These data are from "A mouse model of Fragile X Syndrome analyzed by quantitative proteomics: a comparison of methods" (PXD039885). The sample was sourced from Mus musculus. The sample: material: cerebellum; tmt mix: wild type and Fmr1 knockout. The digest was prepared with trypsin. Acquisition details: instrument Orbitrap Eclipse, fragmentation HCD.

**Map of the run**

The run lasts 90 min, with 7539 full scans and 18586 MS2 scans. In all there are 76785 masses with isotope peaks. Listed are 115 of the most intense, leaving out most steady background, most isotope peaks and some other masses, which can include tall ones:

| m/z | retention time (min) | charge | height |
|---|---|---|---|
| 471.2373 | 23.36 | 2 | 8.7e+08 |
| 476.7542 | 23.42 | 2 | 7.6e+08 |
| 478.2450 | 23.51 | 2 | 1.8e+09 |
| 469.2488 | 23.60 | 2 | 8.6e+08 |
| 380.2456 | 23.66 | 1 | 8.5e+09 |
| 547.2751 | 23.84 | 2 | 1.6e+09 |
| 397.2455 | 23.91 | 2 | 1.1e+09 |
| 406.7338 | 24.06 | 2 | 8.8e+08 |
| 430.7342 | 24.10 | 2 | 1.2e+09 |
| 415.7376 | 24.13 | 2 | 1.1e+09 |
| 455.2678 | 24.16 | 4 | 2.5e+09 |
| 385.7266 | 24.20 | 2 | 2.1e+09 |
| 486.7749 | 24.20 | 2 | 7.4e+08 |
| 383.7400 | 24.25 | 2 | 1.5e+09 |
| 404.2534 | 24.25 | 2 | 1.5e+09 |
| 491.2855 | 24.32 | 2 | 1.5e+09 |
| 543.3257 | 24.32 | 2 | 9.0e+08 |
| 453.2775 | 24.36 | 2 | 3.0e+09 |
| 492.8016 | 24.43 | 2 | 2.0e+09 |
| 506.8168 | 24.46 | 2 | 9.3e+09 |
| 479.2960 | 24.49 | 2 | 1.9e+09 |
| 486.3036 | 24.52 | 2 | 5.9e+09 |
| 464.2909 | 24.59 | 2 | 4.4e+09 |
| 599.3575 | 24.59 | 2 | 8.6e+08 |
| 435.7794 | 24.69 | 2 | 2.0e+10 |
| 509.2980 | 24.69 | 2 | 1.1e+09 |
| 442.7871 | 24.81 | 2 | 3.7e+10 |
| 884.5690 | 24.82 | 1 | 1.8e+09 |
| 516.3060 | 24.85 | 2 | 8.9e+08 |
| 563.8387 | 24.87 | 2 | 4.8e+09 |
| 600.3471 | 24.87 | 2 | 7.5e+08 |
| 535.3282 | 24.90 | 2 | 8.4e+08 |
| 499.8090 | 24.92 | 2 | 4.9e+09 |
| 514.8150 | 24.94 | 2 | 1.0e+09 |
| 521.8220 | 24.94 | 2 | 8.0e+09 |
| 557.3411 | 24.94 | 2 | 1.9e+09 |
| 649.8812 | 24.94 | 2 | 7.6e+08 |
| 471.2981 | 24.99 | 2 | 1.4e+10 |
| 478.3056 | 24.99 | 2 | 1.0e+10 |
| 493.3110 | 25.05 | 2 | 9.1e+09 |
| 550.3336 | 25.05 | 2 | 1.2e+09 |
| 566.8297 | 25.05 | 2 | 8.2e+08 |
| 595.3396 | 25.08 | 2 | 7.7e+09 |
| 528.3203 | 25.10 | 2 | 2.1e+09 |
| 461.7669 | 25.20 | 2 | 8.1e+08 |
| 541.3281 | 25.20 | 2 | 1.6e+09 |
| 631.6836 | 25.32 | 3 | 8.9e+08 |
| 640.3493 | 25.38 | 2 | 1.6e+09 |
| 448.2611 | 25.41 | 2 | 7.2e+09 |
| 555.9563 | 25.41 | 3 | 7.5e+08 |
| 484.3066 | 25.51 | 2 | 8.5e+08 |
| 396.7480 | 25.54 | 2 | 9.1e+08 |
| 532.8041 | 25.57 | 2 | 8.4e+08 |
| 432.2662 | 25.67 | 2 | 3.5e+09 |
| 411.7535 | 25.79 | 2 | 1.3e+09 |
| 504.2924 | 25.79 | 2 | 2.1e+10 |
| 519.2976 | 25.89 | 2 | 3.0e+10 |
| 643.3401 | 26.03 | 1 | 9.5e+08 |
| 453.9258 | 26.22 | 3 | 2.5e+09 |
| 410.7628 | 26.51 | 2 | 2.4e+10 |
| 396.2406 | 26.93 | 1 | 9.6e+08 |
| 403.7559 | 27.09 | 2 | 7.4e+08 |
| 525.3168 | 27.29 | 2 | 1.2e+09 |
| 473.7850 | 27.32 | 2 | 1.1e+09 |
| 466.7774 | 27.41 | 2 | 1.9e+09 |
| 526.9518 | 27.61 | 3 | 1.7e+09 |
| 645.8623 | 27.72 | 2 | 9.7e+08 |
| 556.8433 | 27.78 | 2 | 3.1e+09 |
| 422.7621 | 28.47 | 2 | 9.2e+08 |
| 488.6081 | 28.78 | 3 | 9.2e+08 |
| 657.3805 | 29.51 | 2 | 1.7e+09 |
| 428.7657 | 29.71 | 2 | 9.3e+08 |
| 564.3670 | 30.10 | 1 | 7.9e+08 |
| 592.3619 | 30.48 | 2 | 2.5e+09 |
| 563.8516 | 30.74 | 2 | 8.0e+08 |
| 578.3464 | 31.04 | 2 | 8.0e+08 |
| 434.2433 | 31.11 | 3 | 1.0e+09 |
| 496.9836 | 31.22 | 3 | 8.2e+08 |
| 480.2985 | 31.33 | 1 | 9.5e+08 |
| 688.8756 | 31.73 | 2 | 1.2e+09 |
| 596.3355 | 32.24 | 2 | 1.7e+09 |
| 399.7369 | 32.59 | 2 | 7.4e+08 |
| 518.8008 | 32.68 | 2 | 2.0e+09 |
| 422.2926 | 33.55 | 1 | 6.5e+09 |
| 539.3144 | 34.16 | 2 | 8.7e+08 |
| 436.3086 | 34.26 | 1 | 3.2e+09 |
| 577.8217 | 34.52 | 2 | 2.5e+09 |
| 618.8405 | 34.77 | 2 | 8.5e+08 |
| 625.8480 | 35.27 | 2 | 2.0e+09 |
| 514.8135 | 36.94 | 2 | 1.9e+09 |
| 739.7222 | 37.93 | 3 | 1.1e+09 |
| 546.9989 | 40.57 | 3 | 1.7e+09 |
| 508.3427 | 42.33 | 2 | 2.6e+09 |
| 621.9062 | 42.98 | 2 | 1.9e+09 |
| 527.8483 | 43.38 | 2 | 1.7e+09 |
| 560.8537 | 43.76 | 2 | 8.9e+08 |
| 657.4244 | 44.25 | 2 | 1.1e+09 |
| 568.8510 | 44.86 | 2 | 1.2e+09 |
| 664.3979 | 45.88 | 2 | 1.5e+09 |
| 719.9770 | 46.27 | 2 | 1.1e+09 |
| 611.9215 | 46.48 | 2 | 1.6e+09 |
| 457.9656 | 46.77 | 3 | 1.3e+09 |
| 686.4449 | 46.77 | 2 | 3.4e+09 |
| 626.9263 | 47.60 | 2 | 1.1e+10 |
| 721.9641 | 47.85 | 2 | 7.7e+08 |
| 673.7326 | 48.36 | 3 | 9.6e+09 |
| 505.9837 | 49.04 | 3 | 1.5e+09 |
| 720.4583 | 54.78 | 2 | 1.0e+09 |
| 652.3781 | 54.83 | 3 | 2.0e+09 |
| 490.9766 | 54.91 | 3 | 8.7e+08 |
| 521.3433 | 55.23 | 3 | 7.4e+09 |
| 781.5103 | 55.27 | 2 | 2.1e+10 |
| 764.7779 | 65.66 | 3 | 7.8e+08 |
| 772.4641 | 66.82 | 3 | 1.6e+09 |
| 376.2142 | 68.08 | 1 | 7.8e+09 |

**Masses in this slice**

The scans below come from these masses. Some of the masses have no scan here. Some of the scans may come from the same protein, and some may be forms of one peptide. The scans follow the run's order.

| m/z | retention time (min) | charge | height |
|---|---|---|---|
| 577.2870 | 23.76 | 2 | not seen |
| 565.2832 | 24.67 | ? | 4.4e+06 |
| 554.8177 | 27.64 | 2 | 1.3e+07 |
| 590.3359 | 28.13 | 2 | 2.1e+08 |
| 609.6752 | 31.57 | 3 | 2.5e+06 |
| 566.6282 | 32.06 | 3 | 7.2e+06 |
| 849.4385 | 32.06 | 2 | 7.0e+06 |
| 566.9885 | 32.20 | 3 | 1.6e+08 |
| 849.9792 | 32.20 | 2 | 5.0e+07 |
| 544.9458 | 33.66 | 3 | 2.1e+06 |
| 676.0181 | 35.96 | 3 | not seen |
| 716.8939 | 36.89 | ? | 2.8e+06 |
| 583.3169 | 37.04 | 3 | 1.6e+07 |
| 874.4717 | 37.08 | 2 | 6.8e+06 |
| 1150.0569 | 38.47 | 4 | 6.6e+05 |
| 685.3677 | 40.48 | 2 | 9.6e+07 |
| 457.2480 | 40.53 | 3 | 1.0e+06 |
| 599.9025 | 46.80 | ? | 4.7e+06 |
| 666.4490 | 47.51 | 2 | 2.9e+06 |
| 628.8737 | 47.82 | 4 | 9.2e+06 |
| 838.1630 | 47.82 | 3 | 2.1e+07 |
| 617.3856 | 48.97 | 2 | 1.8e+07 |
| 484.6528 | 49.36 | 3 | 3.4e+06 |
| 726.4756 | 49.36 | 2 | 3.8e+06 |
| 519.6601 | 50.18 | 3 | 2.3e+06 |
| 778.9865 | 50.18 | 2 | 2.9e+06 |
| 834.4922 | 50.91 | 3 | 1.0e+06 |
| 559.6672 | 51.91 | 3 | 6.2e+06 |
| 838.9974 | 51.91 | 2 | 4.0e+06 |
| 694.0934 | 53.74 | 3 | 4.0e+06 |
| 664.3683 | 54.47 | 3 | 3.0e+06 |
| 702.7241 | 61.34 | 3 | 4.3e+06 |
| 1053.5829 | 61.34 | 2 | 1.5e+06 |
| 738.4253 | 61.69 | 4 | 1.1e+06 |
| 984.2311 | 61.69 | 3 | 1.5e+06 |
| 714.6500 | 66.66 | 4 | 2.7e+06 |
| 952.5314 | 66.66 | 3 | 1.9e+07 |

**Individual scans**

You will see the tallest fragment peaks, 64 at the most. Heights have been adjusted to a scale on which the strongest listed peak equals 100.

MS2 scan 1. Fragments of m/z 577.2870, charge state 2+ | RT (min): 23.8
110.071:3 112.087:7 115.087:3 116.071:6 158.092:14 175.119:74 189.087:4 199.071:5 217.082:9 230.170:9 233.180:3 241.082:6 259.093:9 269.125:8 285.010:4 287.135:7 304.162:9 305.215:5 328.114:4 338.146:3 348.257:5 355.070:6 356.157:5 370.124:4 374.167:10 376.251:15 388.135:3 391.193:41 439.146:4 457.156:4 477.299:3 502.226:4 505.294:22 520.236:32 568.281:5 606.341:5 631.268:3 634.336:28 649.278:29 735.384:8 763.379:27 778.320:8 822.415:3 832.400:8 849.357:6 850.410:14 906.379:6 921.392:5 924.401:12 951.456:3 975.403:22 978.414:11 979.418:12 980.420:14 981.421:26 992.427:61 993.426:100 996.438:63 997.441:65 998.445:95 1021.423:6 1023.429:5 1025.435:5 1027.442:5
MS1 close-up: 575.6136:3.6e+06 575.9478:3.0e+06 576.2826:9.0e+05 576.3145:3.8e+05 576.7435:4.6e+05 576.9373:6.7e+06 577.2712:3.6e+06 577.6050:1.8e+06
Explained peaks: 175.119 y1, 304.162 y2, 391.193 y3, 520.236 y4, 649.278 y5, 778.320 y6, 376.251 b1, 505.294 b2, 634.336 b3, 763.379 b4, 850.410 b5, 158.092 y1-NH3, 287.135 y2-NH3, 374.167 y3-NH3, 502.226 y4-H2O, 631.268 y5-H2O, 832.400 b5-H2O, 348.257 a1, 477.299 a2, 606.341 a3, 735.384 a4, 822.415 a5, 568.281 prec-H2O^2, 370.124 internal-EEE-H2O, 388.135 internal-EEE, 112.087 immonium R-NH3, 305.215 intact tag
Proposed peptide: [TMTpro]-AEEESER (prob. 99%)

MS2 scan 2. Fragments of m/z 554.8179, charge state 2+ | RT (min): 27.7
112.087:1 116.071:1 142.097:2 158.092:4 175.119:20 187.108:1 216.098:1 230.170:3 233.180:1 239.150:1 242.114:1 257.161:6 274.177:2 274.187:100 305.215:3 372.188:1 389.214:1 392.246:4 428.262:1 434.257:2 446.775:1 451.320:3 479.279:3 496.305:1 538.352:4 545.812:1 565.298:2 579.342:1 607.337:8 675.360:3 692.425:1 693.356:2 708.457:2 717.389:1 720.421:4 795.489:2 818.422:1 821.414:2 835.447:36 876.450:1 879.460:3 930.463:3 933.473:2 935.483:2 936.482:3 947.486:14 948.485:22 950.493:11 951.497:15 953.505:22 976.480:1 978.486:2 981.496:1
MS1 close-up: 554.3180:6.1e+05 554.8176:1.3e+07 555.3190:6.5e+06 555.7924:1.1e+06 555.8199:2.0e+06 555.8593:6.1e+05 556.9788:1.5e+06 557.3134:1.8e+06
Explained peaks: 175.119 y1, 274.187 y2, 389.214 y3, 717.389 y6, 392.246 b1, 479.279 b2, 607.337 b3, 720.421 b4, 835.447 b5, 158.092 y1-NH3, 257.161 y2-NH3, 372.188 y3-NH3, 818.422 b5-NH3, 579.342 a3, 692.425 a4, 545.812 prec-H2O^2, 216.098 internal-SQ, 112.087 immonium R-NH3, 305.215 intact tag
Proposed peptide: [TMTpro]-SSQLDVR (prob. 99%)

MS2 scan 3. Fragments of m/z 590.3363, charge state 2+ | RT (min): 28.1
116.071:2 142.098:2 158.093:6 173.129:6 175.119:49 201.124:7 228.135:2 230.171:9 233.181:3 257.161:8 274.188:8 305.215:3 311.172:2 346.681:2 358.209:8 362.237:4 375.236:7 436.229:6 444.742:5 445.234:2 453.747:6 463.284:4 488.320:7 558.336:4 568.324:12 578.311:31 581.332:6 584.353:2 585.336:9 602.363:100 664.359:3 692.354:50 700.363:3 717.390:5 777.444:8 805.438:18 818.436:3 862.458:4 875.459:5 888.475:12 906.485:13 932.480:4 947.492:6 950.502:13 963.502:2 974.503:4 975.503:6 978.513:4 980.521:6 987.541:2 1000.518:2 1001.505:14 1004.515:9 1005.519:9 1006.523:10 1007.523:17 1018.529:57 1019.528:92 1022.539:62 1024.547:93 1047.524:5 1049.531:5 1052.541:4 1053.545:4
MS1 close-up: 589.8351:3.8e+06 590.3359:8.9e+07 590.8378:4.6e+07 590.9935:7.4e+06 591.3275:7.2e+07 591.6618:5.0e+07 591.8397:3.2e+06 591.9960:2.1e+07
Explained peaks: 175.119 y1, 274.188 y2, 375.236 y3, 488.320 y4, 602.363 y5, 717.390 y6, 818.436 y7, 362.237 b1, 463.284 b2, 578.311 b3, 692.354 b4, 805.438 b5, 906.485 b6, 158.093 y1-NH3, 257.161 y2-NH3, 358.209 y3-NH3, 584.353 y5-H2O, 585.336 y5-NH3, 700.363 y6-NH3, 888.475 b6-H2O, 987.541 b7-H2O, 664.359 a4, 777.444 a5, 581.332 prec-H2O^2, 173.129 internal-TV-CO, 201.124 internal-TV, 228.135 internal-NI, 305.215 intact tag
Proposed peptide: [TMTpro]-GTDNITVR (prob. 99%)

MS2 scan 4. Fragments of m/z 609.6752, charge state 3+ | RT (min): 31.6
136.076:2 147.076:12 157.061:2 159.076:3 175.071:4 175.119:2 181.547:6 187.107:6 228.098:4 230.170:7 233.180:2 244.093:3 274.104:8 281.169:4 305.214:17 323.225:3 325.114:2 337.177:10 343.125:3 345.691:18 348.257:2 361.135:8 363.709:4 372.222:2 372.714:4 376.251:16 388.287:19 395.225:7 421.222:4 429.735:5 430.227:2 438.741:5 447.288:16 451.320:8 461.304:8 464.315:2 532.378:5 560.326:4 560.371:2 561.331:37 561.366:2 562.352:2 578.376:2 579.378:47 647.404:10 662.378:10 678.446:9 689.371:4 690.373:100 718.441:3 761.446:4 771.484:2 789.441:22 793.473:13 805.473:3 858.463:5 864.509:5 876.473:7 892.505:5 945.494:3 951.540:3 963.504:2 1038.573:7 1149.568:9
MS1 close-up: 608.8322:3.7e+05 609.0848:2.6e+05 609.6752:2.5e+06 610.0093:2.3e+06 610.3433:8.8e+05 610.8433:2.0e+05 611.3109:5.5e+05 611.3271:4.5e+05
Explained peaks: 147.076 y1, 579.378 y2, 678.446 y3, 793.473 y4, 864.509 y5, 951.540 y6, 1038.573 y7, 376.251 b1, 447.288 b2, 561.331 b3, 690.373 b4, 789.441 b5, 876.473 b6, 963.504 b7, 1149.568 b9, 561.366 y2-H2O, 562.352 y2-NH3, 858.463 b6-H2O, 945.494 b7-H2O, 348.257 a1, 662.378 a4, 761.446 a5, 157.061 internal-SS-H2O, 159.076 internal-SA, 175.071 internal-SS, 187.107 internal-VS, 244.093 internal-NE, 274.104 internal-SAD, 361.135 internal-SSAD, 532.378 internal-VK[TMTpro], 647.404 internal-DVK[TMTpro], 718.441 internal-ADVK[TMTpro], 305.214 intact tag
Proposed peptide: [TMTpro]-AANEVSSADVK[TMTpro]Q (prob. 99%)

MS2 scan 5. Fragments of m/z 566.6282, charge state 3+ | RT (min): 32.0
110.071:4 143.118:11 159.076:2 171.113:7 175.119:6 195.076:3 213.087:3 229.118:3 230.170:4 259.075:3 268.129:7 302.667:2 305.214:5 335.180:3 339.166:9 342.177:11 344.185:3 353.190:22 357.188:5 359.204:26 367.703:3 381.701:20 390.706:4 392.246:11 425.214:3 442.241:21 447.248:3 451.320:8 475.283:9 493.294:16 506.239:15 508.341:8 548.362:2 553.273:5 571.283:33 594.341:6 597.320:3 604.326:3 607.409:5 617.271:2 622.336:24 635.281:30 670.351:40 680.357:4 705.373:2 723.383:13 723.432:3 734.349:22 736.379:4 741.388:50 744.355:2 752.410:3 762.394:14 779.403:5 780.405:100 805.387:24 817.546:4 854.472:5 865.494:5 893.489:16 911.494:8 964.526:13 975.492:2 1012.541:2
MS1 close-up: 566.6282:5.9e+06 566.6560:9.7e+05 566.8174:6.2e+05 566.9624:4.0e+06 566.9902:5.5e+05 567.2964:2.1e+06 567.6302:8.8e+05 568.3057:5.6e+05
Explained peaks: 175.119 y1, 359.204 y3, 506.239 y4, 635.281 y5, 734.349 y6, 805.387 y7, 975.492 y9, 392.246 b1, 493.294 b2, 622.336 b3, 723.383 b4, 780.405 b5, 893.489 b6, 964.526 b7, 342.177 y3-NH3, 442.241 y4-CH4SO, 571.283 y5-CH4SO, 617.271 y5-H2O, 670.351 y6-CH4SO, 741.388 y7-CH4SO, 854.472 y8-CH4SO, 911.494 y9-CH4SO, 1012.541 y10-CH4SO, 475.283 b2-H2O, 604.326 b3-H2O, 705.373 b4-H2O, 762.394 b5-H2O, 594.341 a3, 752.410 a5, 865.494 a6, 143.118 internal-GL-CO, 159.076 internal-TG, 171.113 internal-GL, 229.118 internal-VE, 305.214 intact tag
Proposed peptide: [TMTpro]-STETGLAVEM[Oxidation]PSR (prob. 99%)

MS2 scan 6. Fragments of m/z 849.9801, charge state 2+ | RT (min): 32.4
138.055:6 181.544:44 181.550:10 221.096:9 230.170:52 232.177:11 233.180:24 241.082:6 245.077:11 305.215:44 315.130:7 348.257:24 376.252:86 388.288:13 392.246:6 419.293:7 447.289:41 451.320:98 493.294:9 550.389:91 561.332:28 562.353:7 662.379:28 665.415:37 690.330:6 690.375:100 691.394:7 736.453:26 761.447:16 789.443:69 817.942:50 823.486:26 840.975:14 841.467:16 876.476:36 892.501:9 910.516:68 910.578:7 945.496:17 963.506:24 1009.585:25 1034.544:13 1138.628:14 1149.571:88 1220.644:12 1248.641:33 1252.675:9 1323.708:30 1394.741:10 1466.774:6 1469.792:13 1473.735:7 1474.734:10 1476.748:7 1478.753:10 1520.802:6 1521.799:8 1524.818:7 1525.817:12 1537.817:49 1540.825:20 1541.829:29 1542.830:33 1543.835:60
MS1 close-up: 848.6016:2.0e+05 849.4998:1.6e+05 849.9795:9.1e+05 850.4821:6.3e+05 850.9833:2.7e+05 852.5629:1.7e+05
Against scan 4, this peptide measures about 128.06 Da lighter. Shared peaks include scan 4's b1, b2, b3, b4, b5, b6, b7 and b9. Moved by the same mass: that scan's y2 to 451.320 (y1 here), y3 to 550.389 (y2 here), y4 to 665.415 (y3 here), y5 to 736.453 (y4 here), y6 to 823.486 (y5 here).
Explained peaks: 451.320 y1, 550.389 y2, 665.415 y3, 736.453 y4, 823.486 y5, 910.516 y6, 1009.585 y7, 1138.628 y8, 1252.675 y9, 1323.708 y10, 376.252 b1, 447.289 b2, 561.332 b3, 690.375 b4, 789.443 b5, 876.476 b6, 963.506 b7, 1034.544 b8, 1149.571 b9, 1248.641 b10, 892.501 y6-H2O, 945.496 b7-H2O, 348.257 a1, 419.293 a2, 662.379 a4, 761.447 a5, 1220.644 a10, 840.975 prec-H2O^2, 841.467 prec-NH3^2, 315.130 internal-ANE, 305.215 intact tag
Proposed peptide: [TMTpro]-AANEVSSADVK[TMTpro] (prob. 99%)

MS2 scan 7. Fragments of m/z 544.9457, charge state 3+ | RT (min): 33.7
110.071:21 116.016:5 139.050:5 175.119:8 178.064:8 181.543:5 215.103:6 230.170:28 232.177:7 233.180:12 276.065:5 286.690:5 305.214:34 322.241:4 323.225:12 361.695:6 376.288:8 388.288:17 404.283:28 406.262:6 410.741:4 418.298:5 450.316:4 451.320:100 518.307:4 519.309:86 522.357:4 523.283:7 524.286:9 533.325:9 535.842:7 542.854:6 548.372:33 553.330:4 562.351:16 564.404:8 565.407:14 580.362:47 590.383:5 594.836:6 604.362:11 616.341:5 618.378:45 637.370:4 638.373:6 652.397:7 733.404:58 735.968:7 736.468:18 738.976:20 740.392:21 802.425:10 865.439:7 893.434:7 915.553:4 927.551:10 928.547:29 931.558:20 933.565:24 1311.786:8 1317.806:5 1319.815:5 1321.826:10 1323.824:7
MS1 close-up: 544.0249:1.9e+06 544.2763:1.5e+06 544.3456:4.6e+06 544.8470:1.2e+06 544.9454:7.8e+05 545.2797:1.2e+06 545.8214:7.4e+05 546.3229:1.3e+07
Explained peaks: 451.320 y1, 580.362 y2, 740.392 y3, 404.283 b1, 519.309 b2, 618.378 b3, 733.404 b4, 893.434 b5, 562.351 y2-H2O, 361.695 y3-H2O^2, 376.288 a1, 590.383 a3, 865.439 a5, 215.103 internal-DV, 276.065 internal-DC[Carbamidomethyl], 305.214 intact tag
Proposed peptide: [TMTpro]-VDVDC[Carbamidomethyl]C[Carbamidomethyl]EK[TMTpro] (prob. 99%)

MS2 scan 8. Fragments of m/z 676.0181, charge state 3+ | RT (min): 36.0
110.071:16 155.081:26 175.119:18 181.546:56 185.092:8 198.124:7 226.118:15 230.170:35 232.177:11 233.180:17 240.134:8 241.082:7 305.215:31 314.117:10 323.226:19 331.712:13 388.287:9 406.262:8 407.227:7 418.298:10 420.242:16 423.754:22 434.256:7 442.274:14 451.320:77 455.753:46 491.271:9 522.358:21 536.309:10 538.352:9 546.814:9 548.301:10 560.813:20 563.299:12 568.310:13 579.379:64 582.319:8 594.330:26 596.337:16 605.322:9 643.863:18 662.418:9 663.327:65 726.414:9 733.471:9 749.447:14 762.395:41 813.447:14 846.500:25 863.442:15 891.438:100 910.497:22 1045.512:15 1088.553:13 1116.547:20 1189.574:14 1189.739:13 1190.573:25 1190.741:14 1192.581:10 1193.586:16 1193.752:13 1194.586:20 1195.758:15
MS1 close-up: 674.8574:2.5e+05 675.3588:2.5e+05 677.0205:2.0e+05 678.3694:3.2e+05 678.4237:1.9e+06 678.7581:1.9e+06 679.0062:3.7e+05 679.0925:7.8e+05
Explained peaks: 451.320 y1, 522.358 y2, 579.379 y3, 726.414 y4, 813.447 y5, 407.227 y5^2, 910.497 y6, 455.753 y6^2, 491.271 y7^2, 568.310 y9^2, 420.242 b1, 548.301 b2, 663.327 b3, 762.395 b4, 891.438 b5, 1045.512 b7, 1116.547 b8, 662.418 y4-CH4SO, 749.447 y5-CH4SO, 846.500 y6-CH4SO, 423.754 y6-CH4SO^2, 536.309 y9-CH4SO^2, 863.442 a5, 1088.553 a8, 155.081 internal-PG, 185.092 internal-PS, 226.118 internal-PGA, 305.215 intact tag
Proposed peptide: [TMTpro]-DQDVEPGAPSM[Oxidation]GAK[TMTpro] (prob. 99%)

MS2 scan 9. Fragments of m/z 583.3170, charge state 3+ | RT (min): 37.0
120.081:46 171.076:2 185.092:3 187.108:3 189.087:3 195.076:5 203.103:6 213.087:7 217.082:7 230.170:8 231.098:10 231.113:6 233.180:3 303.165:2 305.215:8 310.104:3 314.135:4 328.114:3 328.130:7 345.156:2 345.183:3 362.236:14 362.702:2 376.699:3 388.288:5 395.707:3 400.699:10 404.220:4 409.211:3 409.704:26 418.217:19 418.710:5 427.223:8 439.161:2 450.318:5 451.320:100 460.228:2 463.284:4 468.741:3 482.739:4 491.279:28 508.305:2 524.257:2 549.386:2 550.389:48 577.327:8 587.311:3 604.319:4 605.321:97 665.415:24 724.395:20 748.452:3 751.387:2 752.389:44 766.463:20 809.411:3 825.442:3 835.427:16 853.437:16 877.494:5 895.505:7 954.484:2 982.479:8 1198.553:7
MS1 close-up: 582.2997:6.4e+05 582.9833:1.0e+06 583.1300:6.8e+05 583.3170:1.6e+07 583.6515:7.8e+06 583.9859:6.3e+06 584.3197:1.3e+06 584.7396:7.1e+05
Explained peaks: 451.320 y1, 550.389 y2, 665.415 y3, 766.463 y4, 895.505 y5, 362.236 b1, 491.279 b2, 605.321 b3, 752.389 b4, 853.437 b5, 982.479 b6, 1198.553 b8, 748.452 y4-H2O, 877.494 y5-H2O, 587.311 b3-H2O, 835.427 b5-H2O, 463.284 a2, 577.327 a3, 724.395 a4, 825.442 a5, 954.484 a6, 189.087 internal-TD-CO, 203.103 internal-TE-CO, 213.087 internal-TE-H2O, 217.082 internal-TD, 231.098 internal-TE, 120.081 immonium F, 305.215 intact tag
Proposed peptide: [TMTpro]-GENFTETDVK[TMTpro] (prob. 99%)

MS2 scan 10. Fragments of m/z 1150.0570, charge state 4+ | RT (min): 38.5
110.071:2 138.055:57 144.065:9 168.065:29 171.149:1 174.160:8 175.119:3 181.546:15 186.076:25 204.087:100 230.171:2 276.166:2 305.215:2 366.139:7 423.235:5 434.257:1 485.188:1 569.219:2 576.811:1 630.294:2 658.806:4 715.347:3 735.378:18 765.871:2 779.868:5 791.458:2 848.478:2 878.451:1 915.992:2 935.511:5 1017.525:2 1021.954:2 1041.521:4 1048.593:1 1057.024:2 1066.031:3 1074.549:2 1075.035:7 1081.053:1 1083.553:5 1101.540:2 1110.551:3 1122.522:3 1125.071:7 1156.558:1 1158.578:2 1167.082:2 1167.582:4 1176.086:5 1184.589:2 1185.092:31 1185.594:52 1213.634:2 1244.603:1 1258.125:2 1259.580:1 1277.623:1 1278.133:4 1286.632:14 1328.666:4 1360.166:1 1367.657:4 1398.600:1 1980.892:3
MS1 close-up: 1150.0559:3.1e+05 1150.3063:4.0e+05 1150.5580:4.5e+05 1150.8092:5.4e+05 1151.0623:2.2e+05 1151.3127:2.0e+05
Explained peaks: 791.458 y5, 848.478 y6, 935.511 y7, 1048.593 y8, 434.257 b1, 878.451 b6, 1122.522 b8, 1259.580 b9, 630.294 b9^2, 658.806 b10^2, 715.347 b11^2, 779.868 b12^2, 1021.954 b16^2, 110.071 immonium H, 305.215 intact tag
Proposed peptide: [TMTpro]-EGSATQEDHGLEPEEEPGLQNGTAASEGLSSHISGPGGEK[TMTpro] (prob. 90%)

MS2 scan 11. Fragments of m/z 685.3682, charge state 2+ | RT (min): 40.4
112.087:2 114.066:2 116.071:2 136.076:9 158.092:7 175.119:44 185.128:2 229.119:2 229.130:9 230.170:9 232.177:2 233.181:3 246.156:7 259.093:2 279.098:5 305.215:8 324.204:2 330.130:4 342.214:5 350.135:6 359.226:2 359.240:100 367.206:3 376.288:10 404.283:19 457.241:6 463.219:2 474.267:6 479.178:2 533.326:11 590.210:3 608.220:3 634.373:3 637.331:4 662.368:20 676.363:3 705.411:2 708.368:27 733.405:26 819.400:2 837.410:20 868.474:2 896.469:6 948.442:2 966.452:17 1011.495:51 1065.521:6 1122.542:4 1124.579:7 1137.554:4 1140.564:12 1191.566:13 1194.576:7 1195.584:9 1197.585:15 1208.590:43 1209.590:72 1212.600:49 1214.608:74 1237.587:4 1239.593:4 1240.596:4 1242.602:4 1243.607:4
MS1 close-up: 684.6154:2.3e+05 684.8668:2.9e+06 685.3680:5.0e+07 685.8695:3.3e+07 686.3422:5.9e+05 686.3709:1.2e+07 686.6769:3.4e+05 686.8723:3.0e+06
Explained peaks: 175.119 y1, 246.156 y2, 359.240 y3, 474.267 y4, 637.331 y5, 708.368 y6, 837.410 y7, 966.452 y8, 404.283 b1, 533.326 b2, 662.368 b3, 733.405 b4, 896.469 b5, 1011.495 b6, 1124.579 b7, 158.092 y1-NH3, 229.130 y2-NH3, 342.214 y3-NH3, 457.241 y4-NH3, 819.400 y7-H2O, 948.442 y8-H2O, 376.288 a1, 634.373 a3, 705.411 a4, 868.474 a5, 676.363 prec-H2O^2, 185.128 internal-LA, 229.119 internal-DL, 259.093 internal-EE, 279.098 internal-YD, 330.130 internal-EEA, 350.135 internal-AYD, 463.219 internal-AYDL, 479.178 internal-EAYD, 112.087 immonium R-NH3, 136.076 immonium Y, 305.215 intact tag
Proposed peptide: [TMTpro]-VEEAYDLAR (prob. 99%)

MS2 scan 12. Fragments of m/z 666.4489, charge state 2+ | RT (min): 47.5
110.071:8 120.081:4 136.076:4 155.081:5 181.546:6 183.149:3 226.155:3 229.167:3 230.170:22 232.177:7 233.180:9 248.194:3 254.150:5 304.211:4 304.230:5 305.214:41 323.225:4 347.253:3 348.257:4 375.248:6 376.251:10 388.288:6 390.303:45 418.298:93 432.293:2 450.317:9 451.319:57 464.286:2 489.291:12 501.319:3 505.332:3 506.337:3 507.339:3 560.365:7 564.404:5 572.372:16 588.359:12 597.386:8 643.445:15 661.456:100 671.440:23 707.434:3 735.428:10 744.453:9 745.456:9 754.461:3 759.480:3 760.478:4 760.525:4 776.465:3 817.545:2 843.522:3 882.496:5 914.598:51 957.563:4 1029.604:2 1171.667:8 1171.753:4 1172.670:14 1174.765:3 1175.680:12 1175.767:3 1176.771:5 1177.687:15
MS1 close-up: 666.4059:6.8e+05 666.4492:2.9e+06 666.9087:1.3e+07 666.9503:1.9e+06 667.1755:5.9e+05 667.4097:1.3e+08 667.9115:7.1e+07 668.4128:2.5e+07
Explained peaks: 451.319 y1, 564.404 y2, 661.456 y3, 760.525 y4, 817.545 y5, 914.598 y6, 418.298 b1, 572.372 b3, 671.440 b4, 643.445 y3-H2O, 390.303 a1, 155.081 internal-PG, 254.150 internal-PGV, 464.286 internal-PGVPI, 305.214 intact tag
Proposed peptide: [TMTpro]-LPGVPIK[TMTpro] (prob. 99%)

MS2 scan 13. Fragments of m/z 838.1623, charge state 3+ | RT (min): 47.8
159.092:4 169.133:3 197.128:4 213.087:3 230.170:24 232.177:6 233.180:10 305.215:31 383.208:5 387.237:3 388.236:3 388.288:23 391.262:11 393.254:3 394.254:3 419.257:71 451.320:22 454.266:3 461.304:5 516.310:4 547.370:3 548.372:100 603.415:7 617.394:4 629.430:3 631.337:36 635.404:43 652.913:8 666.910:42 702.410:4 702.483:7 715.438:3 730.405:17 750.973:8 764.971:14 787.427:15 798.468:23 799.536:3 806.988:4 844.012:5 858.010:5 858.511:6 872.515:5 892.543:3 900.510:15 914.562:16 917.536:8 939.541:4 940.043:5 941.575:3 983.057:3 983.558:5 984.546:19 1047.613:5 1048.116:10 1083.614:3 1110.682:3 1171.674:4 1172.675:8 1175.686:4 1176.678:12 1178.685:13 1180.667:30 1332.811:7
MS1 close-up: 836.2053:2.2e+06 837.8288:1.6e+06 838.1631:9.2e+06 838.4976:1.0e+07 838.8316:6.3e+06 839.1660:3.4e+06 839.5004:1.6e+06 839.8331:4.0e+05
Explained peaks: 451.320 y1, 548.372 y2, 635.404 y3, 798.468 y4, 984.546 y5, 1083.614 y6, 1180.667 y7, 806.988 y8^2, 941.575 y11^2, 1047.613 y13^2, 419.257 b1, 516.310 b2, 631.337 b3, 730.405 b4, 787.427 b5, 900.510 b6, 1332.811 b7, 666.910 b7^2, 715.438 b8^2, 764.971 b9^2, 858.010 b10^2, 939.541 b11^2, 983.057 b12^2, 617.394 y3-H2O, 391.262 a1, 702.410 a4, 872.515 a6, 169.133 internal-PV-CO, 197.128 internal-PV, 213.087 internal-PD, 383.208 internal-PVW, 603.415 internal-GLK[TMTpro], 629.430 internal-K[TMTpro]PV, 702.483 internal-VGLK[TMTpro], 914.562 internal-PDVGLK[TMTpro], 159.092 immonium W, 305.215 intact tag, 858.511 b10^2+i, 940.043 b11^2+i, 983.558 b12^2+i, 1048.116 y13^2+i
Proposed peptide: [TMTpro]-NPDVGLK[TMTpro]PVWYSPK[TMTpro] (prob. 99%)

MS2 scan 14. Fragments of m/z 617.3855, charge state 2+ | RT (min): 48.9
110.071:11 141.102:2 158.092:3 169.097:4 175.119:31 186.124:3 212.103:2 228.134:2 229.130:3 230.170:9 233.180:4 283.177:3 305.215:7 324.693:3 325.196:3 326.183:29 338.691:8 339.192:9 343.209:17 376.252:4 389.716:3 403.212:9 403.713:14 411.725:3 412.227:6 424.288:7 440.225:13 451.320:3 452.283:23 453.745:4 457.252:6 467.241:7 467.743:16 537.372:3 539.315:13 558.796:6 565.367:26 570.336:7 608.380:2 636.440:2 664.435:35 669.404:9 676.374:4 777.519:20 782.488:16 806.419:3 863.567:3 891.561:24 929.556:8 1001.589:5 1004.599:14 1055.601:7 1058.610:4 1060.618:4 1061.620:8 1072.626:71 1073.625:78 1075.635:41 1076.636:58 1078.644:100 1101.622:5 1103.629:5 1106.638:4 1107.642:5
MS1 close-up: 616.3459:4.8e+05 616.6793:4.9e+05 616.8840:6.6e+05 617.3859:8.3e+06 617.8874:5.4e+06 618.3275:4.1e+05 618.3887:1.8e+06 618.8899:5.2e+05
Explained peaks: 175.119 y1, 343.209 y3, 457.252 y4, 229.130 y4^2, 570.336 y5, 669.404 y6, 782.488 y7, 452.283 b1, 565.367 b2, 664.435 b3, 777.519 b4, 891.561 b5, 158.092 y1-NH3, 325.196 y3-H2O, 326.183 y3-NH3, 440.225 y4-NH3, 424.288 a1, 537.372 a2, 636.440 a3, 863.567 a5, 608.380 prec-H2O^2, 305.215 intact tag
Proposed peptide: [TMTpro]-FIVLNPAR (prob. 99%)

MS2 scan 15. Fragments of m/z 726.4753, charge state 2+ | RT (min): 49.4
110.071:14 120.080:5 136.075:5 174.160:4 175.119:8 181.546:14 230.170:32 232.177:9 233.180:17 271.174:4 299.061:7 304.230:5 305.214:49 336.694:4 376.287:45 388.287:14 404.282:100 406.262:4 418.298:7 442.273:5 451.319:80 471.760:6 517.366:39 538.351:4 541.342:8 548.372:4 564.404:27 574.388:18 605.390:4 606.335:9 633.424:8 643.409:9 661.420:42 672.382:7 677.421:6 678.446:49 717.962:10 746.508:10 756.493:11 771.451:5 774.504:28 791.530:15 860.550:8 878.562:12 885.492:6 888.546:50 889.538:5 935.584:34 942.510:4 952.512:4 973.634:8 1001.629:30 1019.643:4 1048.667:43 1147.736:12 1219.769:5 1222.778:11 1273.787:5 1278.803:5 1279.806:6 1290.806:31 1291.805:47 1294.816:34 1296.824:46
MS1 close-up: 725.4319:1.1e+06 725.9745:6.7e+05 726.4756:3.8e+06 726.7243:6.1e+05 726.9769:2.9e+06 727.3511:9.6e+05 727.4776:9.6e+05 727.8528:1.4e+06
Explained peaks: 451.319 y1, 564.404 y2, 678.446 y3, 791.530 y4, 878.562 y5, 935.584 y6, 1048.667 y7, 404.282 b1, 517.366 b2, 574.388 b3, 661.420 b4, 774.504 b5, 888.546 b6, 1001.629 b7, 860.550 y5-H2O, 643.409 b4-H2O, 756.493 b5-H2O, 376.287 a1, 633.424 a4, 746.508 a5, 973.634 a7, 717.962 prec-NH3^2, 305.214 intact tag
Proposed peptide: [TMTpro]-VLGSINIK[TMTpro] (prob. 99%)

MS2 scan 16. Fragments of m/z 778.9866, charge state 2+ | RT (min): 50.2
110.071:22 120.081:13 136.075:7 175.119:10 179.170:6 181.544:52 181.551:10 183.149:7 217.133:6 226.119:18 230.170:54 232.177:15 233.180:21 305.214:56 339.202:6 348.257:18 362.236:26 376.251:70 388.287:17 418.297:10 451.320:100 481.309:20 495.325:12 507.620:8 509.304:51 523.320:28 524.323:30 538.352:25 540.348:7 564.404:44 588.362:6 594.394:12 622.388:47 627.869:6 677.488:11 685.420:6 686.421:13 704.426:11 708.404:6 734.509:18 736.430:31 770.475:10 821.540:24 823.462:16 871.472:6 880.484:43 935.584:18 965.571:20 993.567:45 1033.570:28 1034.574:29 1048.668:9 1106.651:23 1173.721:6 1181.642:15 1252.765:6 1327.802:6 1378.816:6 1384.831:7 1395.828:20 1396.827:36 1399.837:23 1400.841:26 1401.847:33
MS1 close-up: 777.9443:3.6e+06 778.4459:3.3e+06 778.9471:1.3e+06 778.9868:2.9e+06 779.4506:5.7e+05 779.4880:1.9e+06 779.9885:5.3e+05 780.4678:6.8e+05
Explained peaks: 451.320 y1, 564.404 y2, 677.488 y3, 734.509 y4, 821.540 y5, 935.584 y6, 1048.668 y7, 362.236 b1, 509.304 b2, 622.388 b3, 736.430 b4, 823.462 b5, 880.484 b6, 993.567 b7, 1106.651 b8, 481.309 a2, 594.394 a3, 965.571 a7, 770.475 prec-NH3^2, 120.081 immonium F, 305.214 intact tag
Proposed peptide: [TMTpro]-GFINSGILK[TMTpro] (prob. 99%)

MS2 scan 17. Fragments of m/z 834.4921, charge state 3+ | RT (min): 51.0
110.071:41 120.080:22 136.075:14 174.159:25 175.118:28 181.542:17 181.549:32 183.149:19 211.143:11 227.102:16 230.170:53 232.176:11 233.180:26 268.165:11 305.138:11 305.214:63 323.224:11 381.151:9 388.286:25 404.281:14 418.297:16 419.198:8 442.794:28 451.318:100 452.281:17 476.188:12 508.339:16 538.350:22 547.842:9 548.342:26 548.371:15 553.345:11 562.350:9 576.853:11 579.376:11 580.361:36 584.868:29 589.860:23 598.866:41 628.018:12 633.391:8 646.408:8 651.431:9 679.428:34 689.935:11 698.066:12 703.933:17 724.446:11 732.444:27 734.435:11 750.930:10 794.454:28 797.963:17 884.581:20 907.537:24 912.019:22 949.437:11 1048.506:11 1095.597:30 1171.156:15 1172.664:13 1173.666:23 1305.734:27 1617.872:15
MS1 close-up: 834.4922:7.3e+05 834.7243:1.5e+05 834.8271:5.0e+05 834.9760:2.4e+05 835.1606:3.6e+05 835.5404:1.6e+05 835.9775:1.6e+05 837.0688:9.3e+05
Explained peaks: 451.318 y1, 580.361 y2, 679.428 y3, 794.454 y4, 907.537 y5, 1095.597 y7, 1305.734 y9, 1617.872 y12, 452.281 b1, 884.581 b2, 442.794 b2^2, 548.342 b4^2, 598.866 b5^2, 703.933 b7^2, 732.444 b8^2, 797.963 b9^2, 912.019 b11^2, 562.350 y2-H2O, 589.860 b5-H2O^2, 183.149 internal-PI-CO, 211.143 internal-PI, 268.165 internal-PIG, 120.080 immonium F, 305.214 intact tag
Proposed peptide: [TMTpro]-FK[TMTpro]PNTPIGMLDVEK[TMTpro] (prob. 99%)

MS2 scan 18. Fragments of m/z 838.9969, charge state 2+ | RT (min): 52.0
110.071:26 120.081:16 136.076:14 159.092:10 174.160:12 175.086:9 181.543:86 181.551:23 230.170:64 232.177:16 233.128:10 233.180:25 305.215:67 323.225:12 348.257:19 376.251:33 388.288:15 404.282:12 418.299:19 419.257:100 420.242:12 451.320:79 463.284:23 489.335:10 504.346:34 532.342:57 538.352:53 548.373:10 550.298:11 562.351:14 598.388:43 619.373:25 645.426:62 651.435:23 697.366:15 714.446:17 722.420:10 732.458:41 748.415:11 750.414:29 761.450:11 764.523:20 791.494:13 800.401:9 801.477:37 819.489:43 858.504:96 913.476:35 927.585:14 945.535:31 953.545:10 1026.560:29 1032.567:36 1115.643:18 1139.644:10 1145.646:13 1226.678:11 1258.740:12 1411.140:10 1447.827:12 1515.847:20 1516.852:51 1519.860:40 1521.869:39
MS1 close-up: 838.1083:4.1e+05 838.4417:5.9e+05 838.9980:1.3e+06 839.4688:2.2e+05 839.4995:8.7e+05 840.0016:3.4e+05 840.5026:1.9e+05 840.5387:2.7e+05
Explained peaks: 451.320 y1, 538.352 y2, 651.435 y3, 764.523 y4, 927.585 y5, 1115.643 y7, 376.251 b1, 463.284 b2, 562.351 b3, 619.373 b4, 750.414 b5, 913.476 b6, 1026.560 b7, 1139.644 b8, 1226.678 b9, 348.257 a1, 722.420 a5, 136.076 immonium Y, 305.215 intact tag
Proposed peptide: [TMTpro]-ASVGMYLISK[TMTpro] (prob. 99%)

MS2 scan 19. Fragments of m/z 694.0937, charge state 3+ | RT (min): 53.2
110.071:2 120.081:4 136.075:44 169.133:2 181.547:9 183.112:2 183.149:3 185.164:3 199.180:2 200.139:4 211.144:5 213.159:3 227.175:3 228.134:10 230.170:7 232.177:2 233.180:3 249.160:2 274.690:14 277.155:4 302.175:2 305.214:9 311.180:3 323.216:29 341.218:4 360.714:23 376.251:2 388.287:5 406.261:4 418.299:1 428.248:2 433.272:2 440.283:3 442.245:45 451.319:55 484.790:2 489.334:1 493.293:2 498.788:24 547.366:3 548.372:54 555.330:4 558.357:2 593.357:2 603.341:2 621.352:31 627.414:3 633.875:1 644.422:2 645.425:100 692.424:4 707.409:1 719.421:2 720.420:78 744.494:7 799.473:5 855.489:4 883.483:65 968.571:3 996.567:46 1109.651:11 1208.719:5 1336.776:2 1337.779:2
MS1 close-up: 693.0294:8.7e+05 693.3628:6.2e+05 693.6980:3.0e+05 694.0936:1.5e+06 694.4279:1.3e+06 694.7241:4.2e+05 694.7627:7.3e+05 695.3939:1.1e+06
Explained peaks: 451.319 y1, 548.372 y2, 274.690 y2^2, 645.425 y3, 323.216 y3^2, 744.494 y4, 406.261 b1, 493.293 b2, 621.352 b3, 720.420 b4, 883.483 b5, 996.567 b6, 1109.651 b7, 1208.719 b8, 1336.776 b9, 627.414 y3-H2O, 603.341 b3-H2O, 593.357 a3, 692.424 a4, 855.489 a5, 968.571 a6, 185.164 internal-IV-CO, 199.180 internal-LI-CO, 200.139 internal-QV-CO, 213.159 internal-IV, 227.175 internal-LI, 228.134 internal-QV, 249.160 internal-YL-CO, 277.155 internal-YL, 341.218 internal-IVQ, 440.283 internal-IVQV, 136.075 immonium Y, 305.214 intact tag, 1337.779 b9+i
Proposed peptide: [TMTpro]-TSQVYLIVQVPPK[TMTpro] (prob. 99%)

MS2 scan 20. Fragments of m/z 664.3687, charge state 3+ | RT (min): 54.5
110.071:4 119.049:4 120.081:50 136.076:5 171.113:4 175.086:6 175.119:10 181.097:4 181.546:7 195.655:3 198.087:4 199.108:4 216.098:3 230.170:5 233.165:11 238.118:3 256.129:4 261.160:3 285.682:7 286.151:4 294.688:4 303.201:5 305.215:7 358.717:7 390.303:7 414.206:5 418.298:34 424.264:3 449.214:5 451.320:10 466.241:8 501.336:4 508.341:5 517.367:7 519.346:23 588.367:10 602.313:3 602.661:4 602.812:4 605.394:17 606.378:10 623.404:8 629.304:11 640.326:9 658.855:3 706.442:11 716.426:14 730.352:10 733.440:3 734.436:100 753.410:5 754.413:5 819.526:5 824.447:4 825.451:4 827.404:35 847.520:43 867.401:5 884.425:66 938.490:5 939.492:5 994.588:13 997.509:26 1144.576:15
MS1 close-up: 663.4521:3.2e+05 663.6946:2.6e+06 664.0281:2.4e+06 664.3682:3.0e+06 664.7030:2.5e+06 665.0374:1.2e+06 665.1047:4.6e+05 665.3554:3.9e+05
Explained peaks: 175.119 y1, 466.241 y3, 629.304 y4, 730.352 y5, 827.404 y6, 414.206 y6^2, 884.425 y7, 997.509 y8, 1144.576 y9, 418.298 b1, 519.346 b2, 606.378 b3, 734.436 b4, 847.520 b5, 994.588 b6, 286.151 y2-NH3, 449.214 y3-NH3, 867.401 y7-NH3, 501.336 b2-H2O, 588.367 b3-H2O, 716.426 b4-H2O, 390.303 a1, 706.442 a4, 819.526 a5, 171.113 internal-IG, 181.097 internal-PT-H2O, 198.087 internal-SQ-H2O, 199.108 internal-PT, 216.098 internal-SQ, 233.165 internal-IF-CO, 238.118 internal-GPT-H2O, 256.129 internal-GPT, 261.160 internal-IF, 120.081 immonium F, 136.076 immonium Y, 305.215 intact tag
Proposed peptide: [TMTpro]-ITSQIFIGPTYYQR (prob. 99%)

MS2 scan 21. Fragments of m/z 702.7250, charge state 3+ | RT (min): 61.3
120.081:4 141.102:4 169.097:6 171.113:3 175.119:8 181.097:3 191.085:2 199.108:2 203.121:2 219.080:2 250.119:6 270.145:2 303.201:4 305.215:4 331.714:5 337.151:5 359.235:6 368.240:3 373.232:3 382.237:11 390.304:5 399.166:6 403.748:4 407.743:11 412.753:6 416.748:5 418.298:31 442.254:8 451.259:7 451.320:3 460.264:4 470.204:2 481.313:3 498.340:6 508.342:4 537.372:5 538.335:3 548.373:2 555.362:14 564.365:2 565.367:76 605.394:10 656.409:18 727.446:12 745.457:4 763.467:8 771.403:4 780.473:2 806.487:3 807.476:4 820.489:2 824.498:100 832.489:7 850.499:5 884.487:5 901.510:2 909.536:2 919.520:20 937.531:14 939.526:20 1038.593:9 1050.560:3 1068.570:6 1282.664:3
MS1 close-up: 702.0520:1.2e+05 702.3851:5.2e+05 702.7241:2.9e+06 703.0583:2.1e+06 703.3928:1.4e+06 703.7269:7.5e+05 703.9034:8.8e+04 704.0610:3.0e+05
Explained peaks: 175.119 y1, 498.340 y4, 555.362 y5, 656.409 y6, 727.446 y7, 824.498 y8, 412.753 y8^2, 939.526 y9, 1038.593 y10, 771.403 y15^2, 418.298 b1, 565.367 b2, 763.467 b4, 850.499 b5, 937.531 b6, 1068.570 b7, 1282.664 b9, 481.313 y4-NH3, 538.335 y5-NH3, 806.487 y8-H2O, 807.476 y8-NH3, 403.748 y8-H2O^2, 745.457 b4-H2O, 832.489 b5-H2O, 919.520 b6-H2O, 1050.560 b7-H2O, 390.304 a1, 537.372 a2, 909.536 a6, 141.102 internal-PA-CO, 169.097 internal-PA, 171.113 internal-PT-CO, 181.097 internal-PT-H2O, 191.085 internal-SM-CO, 199.108 internal-PT, 219.080 internal-SM, 270.145 internal-PAT, 120.081 immonium F, 305.215 intact tag
Proposed peptide: [TMTpro]-LFPTSSMVDPATGPLLR (prob. 99%)

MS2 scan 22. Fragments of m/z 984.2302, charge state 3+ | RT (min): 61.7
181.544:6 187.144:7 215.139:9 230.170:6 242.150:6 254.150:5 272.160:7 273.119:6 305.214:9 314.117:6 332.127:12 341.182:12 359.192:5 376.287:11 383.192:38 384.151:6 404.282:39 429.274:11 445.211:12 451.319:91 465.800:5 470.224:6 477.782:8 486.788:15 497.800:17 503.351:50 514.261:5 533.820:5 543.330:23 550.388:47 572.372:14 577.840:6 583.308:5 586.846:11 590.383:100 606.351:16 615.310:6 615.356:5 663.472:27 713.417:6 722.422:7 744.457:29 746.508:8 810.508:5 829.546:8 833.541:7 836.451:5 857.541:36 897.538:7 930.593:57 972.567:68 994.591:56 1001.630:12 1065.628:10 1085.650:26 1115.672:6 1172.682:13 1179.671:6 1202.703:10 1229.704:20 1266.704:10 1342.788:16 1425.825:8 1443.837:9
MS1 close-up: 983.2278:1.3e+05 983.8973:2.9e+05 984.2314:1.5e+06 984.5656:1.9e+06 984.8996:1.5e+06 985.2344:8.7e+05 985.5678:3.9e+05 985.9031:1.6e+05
Explained peaks: 451.319 y1, 550.388 y2, 663.472 y3, 810.508 y4, 897.538 y5, 994.591 y6, 497.800 y6^2, 1065.628 y7, 1179.671 y8, 1266.704 y9, 404.282 b1, 503.351 b2, 590.383 b3, 744.457 b5, 857.541 b6, 972.567 b7, 1085.650 b8, 1172.682 b9, 1229.704 b10, 1342.788 b11, 1443.837 b12, 746.508 y4-CH4SO, 833.541 y5-CH4SO, 930.593 y6-CH4SO, 465.800 y6-CH4SO^2, 1001.630 y7-CH4SO, 1115.672 y8-CH4SO, 1202.703 y9-CH4SO, 572.372 b3-H2O, 1425.825 b12-H2O, 376.287 a1, 829.546 a6, 187.144 internal-LT-CO, 215.139 internal-LT, 242.150 internal-LQ, 254.150 internal-GLT-H2O, 272.160 internal-GLT, 273.119 internal-SNA, 314.117 internal-PSM[Oxidation]-H2O, 332.127 internal-PSM[Oxidation], 341.182 internal-VSPG, 359.192 internal-SGLT, 383.192 internal-PGID, 445.211 internal-PSM[Oxidation]L, 583.308 internal-PGIDLS, 305.214 intact tag
Proposed peptide: [TMTpro]-VVSPGIDLSGLTLQSNAPSM[Oxidation]LVK[TMTpro] (prob. 99%)

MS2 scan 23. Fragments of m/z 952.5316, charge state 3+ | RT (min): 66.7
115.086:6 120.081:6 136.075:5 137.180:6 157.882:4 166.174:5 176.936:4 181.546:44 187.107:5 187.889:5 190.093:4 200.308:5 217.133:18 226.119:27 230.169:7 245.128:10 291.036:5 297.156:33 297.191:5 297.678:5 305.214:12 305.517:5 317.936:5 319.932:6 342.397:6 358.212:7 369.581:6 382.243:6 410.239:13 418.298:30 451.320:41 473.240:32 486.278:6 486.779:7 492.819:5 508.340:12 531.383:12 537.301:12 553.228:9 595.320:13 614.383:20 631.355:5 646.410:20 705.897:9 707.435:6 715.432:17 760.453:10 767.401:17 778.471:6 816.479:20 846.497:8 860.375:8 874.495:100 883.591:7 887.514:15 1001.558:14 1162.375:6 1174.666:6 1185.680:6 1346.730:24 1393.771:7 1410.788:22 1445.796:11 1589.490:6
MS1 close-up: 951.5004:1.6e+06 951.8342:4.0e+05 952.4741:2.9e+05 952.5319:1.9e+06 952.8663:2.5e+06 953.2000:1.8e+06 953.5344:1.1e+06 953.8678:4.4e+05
Explained peaks: 451.320 y1, 614.383 y2, 715.432 y3, 816.479 y4, 887.514 y5, 1001.558 y6, 1185.680 y8, 1410.788 y10, 705.897 y10^2, 418.298 b1, 531.383 b2, 646.410 b3, 760.453 b5, 874.495 b6, 1346.730 b10, 1445.796 b11, 1393.771 y10-NH3, 846.497 a6, 217.133 internal-PF-CO, 226.119 internal-PQ, 245.128 internal-PF, 297.156 internal-PQA, 358.212 internal-PFL, 410.239 internal-PQAL, 473.240 internal-PFLD, 595.320 internal-PQALNA, 120.081 immonium F, 136.075 immonium Y, 305.214 intact tag
Proposed peptide: [TMTpro]-ILDGGNPFLDVPQALNATTYK[TMTpro] (prob. 99%)

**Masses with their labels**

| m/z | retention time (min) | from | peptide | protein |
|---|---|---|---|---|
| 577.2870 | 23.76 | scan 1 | [TMTpro]-AEEESER | Asns |
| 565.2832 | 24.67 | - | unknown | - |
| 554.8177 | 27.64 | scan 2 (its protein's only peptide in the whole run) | [TMTpro]-SSQLDVR | Tgfbrap1 (rests on one peptide) |
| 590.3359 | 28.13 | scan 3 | [TMTpro]-GTDNITVR | Lsamp |
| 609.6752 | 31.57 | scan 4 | [TMTpro]-AANEVSSADVK[TMTpro]Q | Lsamp |
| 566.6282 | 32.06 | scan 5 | [TMTpro]-STETGLAVEM[Oxidation]PSR | Rims4 |
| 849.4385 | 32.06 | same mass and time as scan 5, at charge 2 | [TMTpro]-STETGLAVEM[Oxidation]PSR | Rims4 |
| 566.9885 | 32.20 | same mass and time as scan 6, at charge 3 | [TMTpro]-AANEVSSADVK[TMTpro] | Lsamp |
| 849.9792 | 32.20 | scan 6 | [TMTpro]-AANEVSSADVK[TMTpro] | Lsamp |
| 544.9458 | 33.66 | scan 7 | [TMTpro]-VDVDC[Carbamidomethyl]C[Carbamidomethyl]EK[TMTpro] | Ly6h |
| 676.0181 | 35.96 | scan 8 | [TMTpro]-DQDVEPGAPSM[Oxidation]GAK[TMTpro] | Eprs1 |
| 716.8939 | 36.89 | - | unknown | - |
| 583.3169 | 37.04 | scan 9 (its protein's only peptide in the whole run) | [TMTpro]-GENFTETDVK[TMTpro] | Prnp (rests on one peptide) |
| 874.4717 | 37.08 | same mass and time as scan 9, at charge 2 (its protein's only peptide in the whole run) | [TMTpro]-GENFTETDVK[TMTpro] | Prnp (rests on one peptide) |
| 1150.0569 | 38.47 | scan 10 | [TMTpro]-EGSATQEDHGLEPEEEPGLQNGTAASEGLSSHISGPGGEK[TMTpro] | Psd2 |
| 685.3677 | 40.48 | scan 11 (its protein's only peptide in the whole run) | [TMTpro]-VEEAYDLAR | Psmb5 (rests on one peptide) |
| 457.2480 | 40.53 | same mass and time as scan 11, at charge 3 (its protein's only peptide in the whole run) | [TMTpro]-VEEAYDLAR | Psmb5 (rests on one peptide) |
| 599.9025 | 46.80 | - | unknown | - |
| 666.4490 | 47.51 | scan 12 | [TMTpro]-LPGVPIK[TMTpro] | Pnpt1 |
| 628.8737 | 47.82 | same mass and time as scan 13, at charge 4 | [TMTpro]-NPDVGLK[TMTpro]PVWYSPK[TMTpro] | Eprs1 |
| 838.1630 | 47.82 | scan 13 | [TMTpro]-NPDVGLK[TMTpro]PVWYSPK[TMTpro] | Eprs1 |
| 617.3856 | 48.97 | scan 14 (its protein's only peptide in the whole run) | [TMTpro]-FIVLNPAR | Pals2 (rests on one peptide) |
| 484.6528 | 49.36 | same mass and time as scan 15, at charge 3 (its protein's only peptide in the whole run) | [TMTpro]-VLGSINIK[TMTpro] | Mcat (rests on one peptide) |
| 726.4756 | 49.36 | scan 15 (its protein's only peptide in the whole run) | [TMTpro]-VLGSINIK[TMTpro] | Mcat (rests on one peptide) |
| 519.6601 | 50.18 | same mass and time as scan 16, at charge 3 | [TMTpro]-GFINSGILK[TMTpro] | Ly6h |
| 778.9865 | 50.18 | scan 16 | [TMTpro]-GFINSGILK[TMTpro] | Ly6h |
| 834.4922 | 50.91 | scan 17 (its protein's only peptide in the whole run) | [TMTpro]-FK[TMTpro]PNTPIGMLDVEK[TMTpro] | Cobll1 (rests on one peptide) |
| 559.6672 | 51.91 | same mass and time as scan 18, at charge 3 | [TMTpro]-ASVGMYLISK[TMTpro] | Asns |
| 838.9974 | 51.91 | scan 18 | [TMTpro]-ASVGMYLISK[TMTpro] | Asns |
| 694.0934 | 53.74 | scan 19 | [TMTpro]-TSQVYLIVQVPPK[TMTpro] | Lsamp |
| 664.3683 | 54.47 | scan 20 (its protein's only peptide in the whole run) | [TMTpro]-ITSQIFIGPTYYQR | Polr2b (rests on one peptide) |
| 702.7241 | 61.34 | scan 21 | [TMTpro]-LFPTSSMVDPATGPLLR | Rims4 |
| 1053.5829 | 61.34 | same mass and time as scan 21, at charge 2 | [TMTpro]-LFPTSSMVDPATGPLLR | Rims4 |
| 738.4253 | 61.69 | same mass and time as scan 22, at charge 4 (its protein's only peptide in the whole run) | [TMTpro]-VVSPGIDLSGLTLQSNAPSM[Oxidation]LVK[TMTpro] | Smad4 (rests on one peptide) |
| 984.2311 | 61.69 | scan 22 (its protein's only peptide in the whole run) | [TMTpro]-VVSPGIDLSGLTLQSNAPSM[Oxidation]LVK[TMTpro] | Smad4 (rests on one peptide) |
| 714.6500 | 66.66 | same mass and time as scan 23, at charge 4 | [TMTpro]-ILDGGNPFLDVPQALNATTYK[TMTpro] | Psd2 |
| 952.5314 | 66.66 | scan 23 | [TMTpro]-ILDGGNPFLDVPQALNATTYK[TMTpro] | Psd2 |

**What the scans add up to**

- Scans 1 and 18: 2 peptides of Asparagine synthetase [glutamine-hydrolyzing] (Asns, Q61024). These scans cover residues 341-350 and 386-392 of its 561 residues.
- Scans 3, 4, 6 and 19: 4 peptides of Limbic system-associated membrane protein (Lsamp, Q8BLK3). These scans cover residues 37-44, 121-133 and 199-210 of its 341 residues.
- Scans 5 and 21: 2 peptides of Regulating synaptic membrane exocytosis protein 4 (Rims4, P60191). These scans cover residues 45-57 and 235-251 of its 269 residues.
- Scans 7 and 16: 2 peptides of Lymphocyte antigen 6H (Ly6h, Q9WUC3). These scans cover residues 90-106 of its 139 residues.
- Scans 8 and 13: 2 peptides of Bifunctional glutamate/proline--tRNA ligase (Eprs1, Q8CGC7). These scans cover residues 536-549 and 1464-1477 of its 1512 residues.
- Scans 10 and 23: 2 peptides of PH and SEC7 domain-containing protein 2 (Psd2, Q6P1I6). These scans cover residues 13-52 and 492-512 of its 770 residues.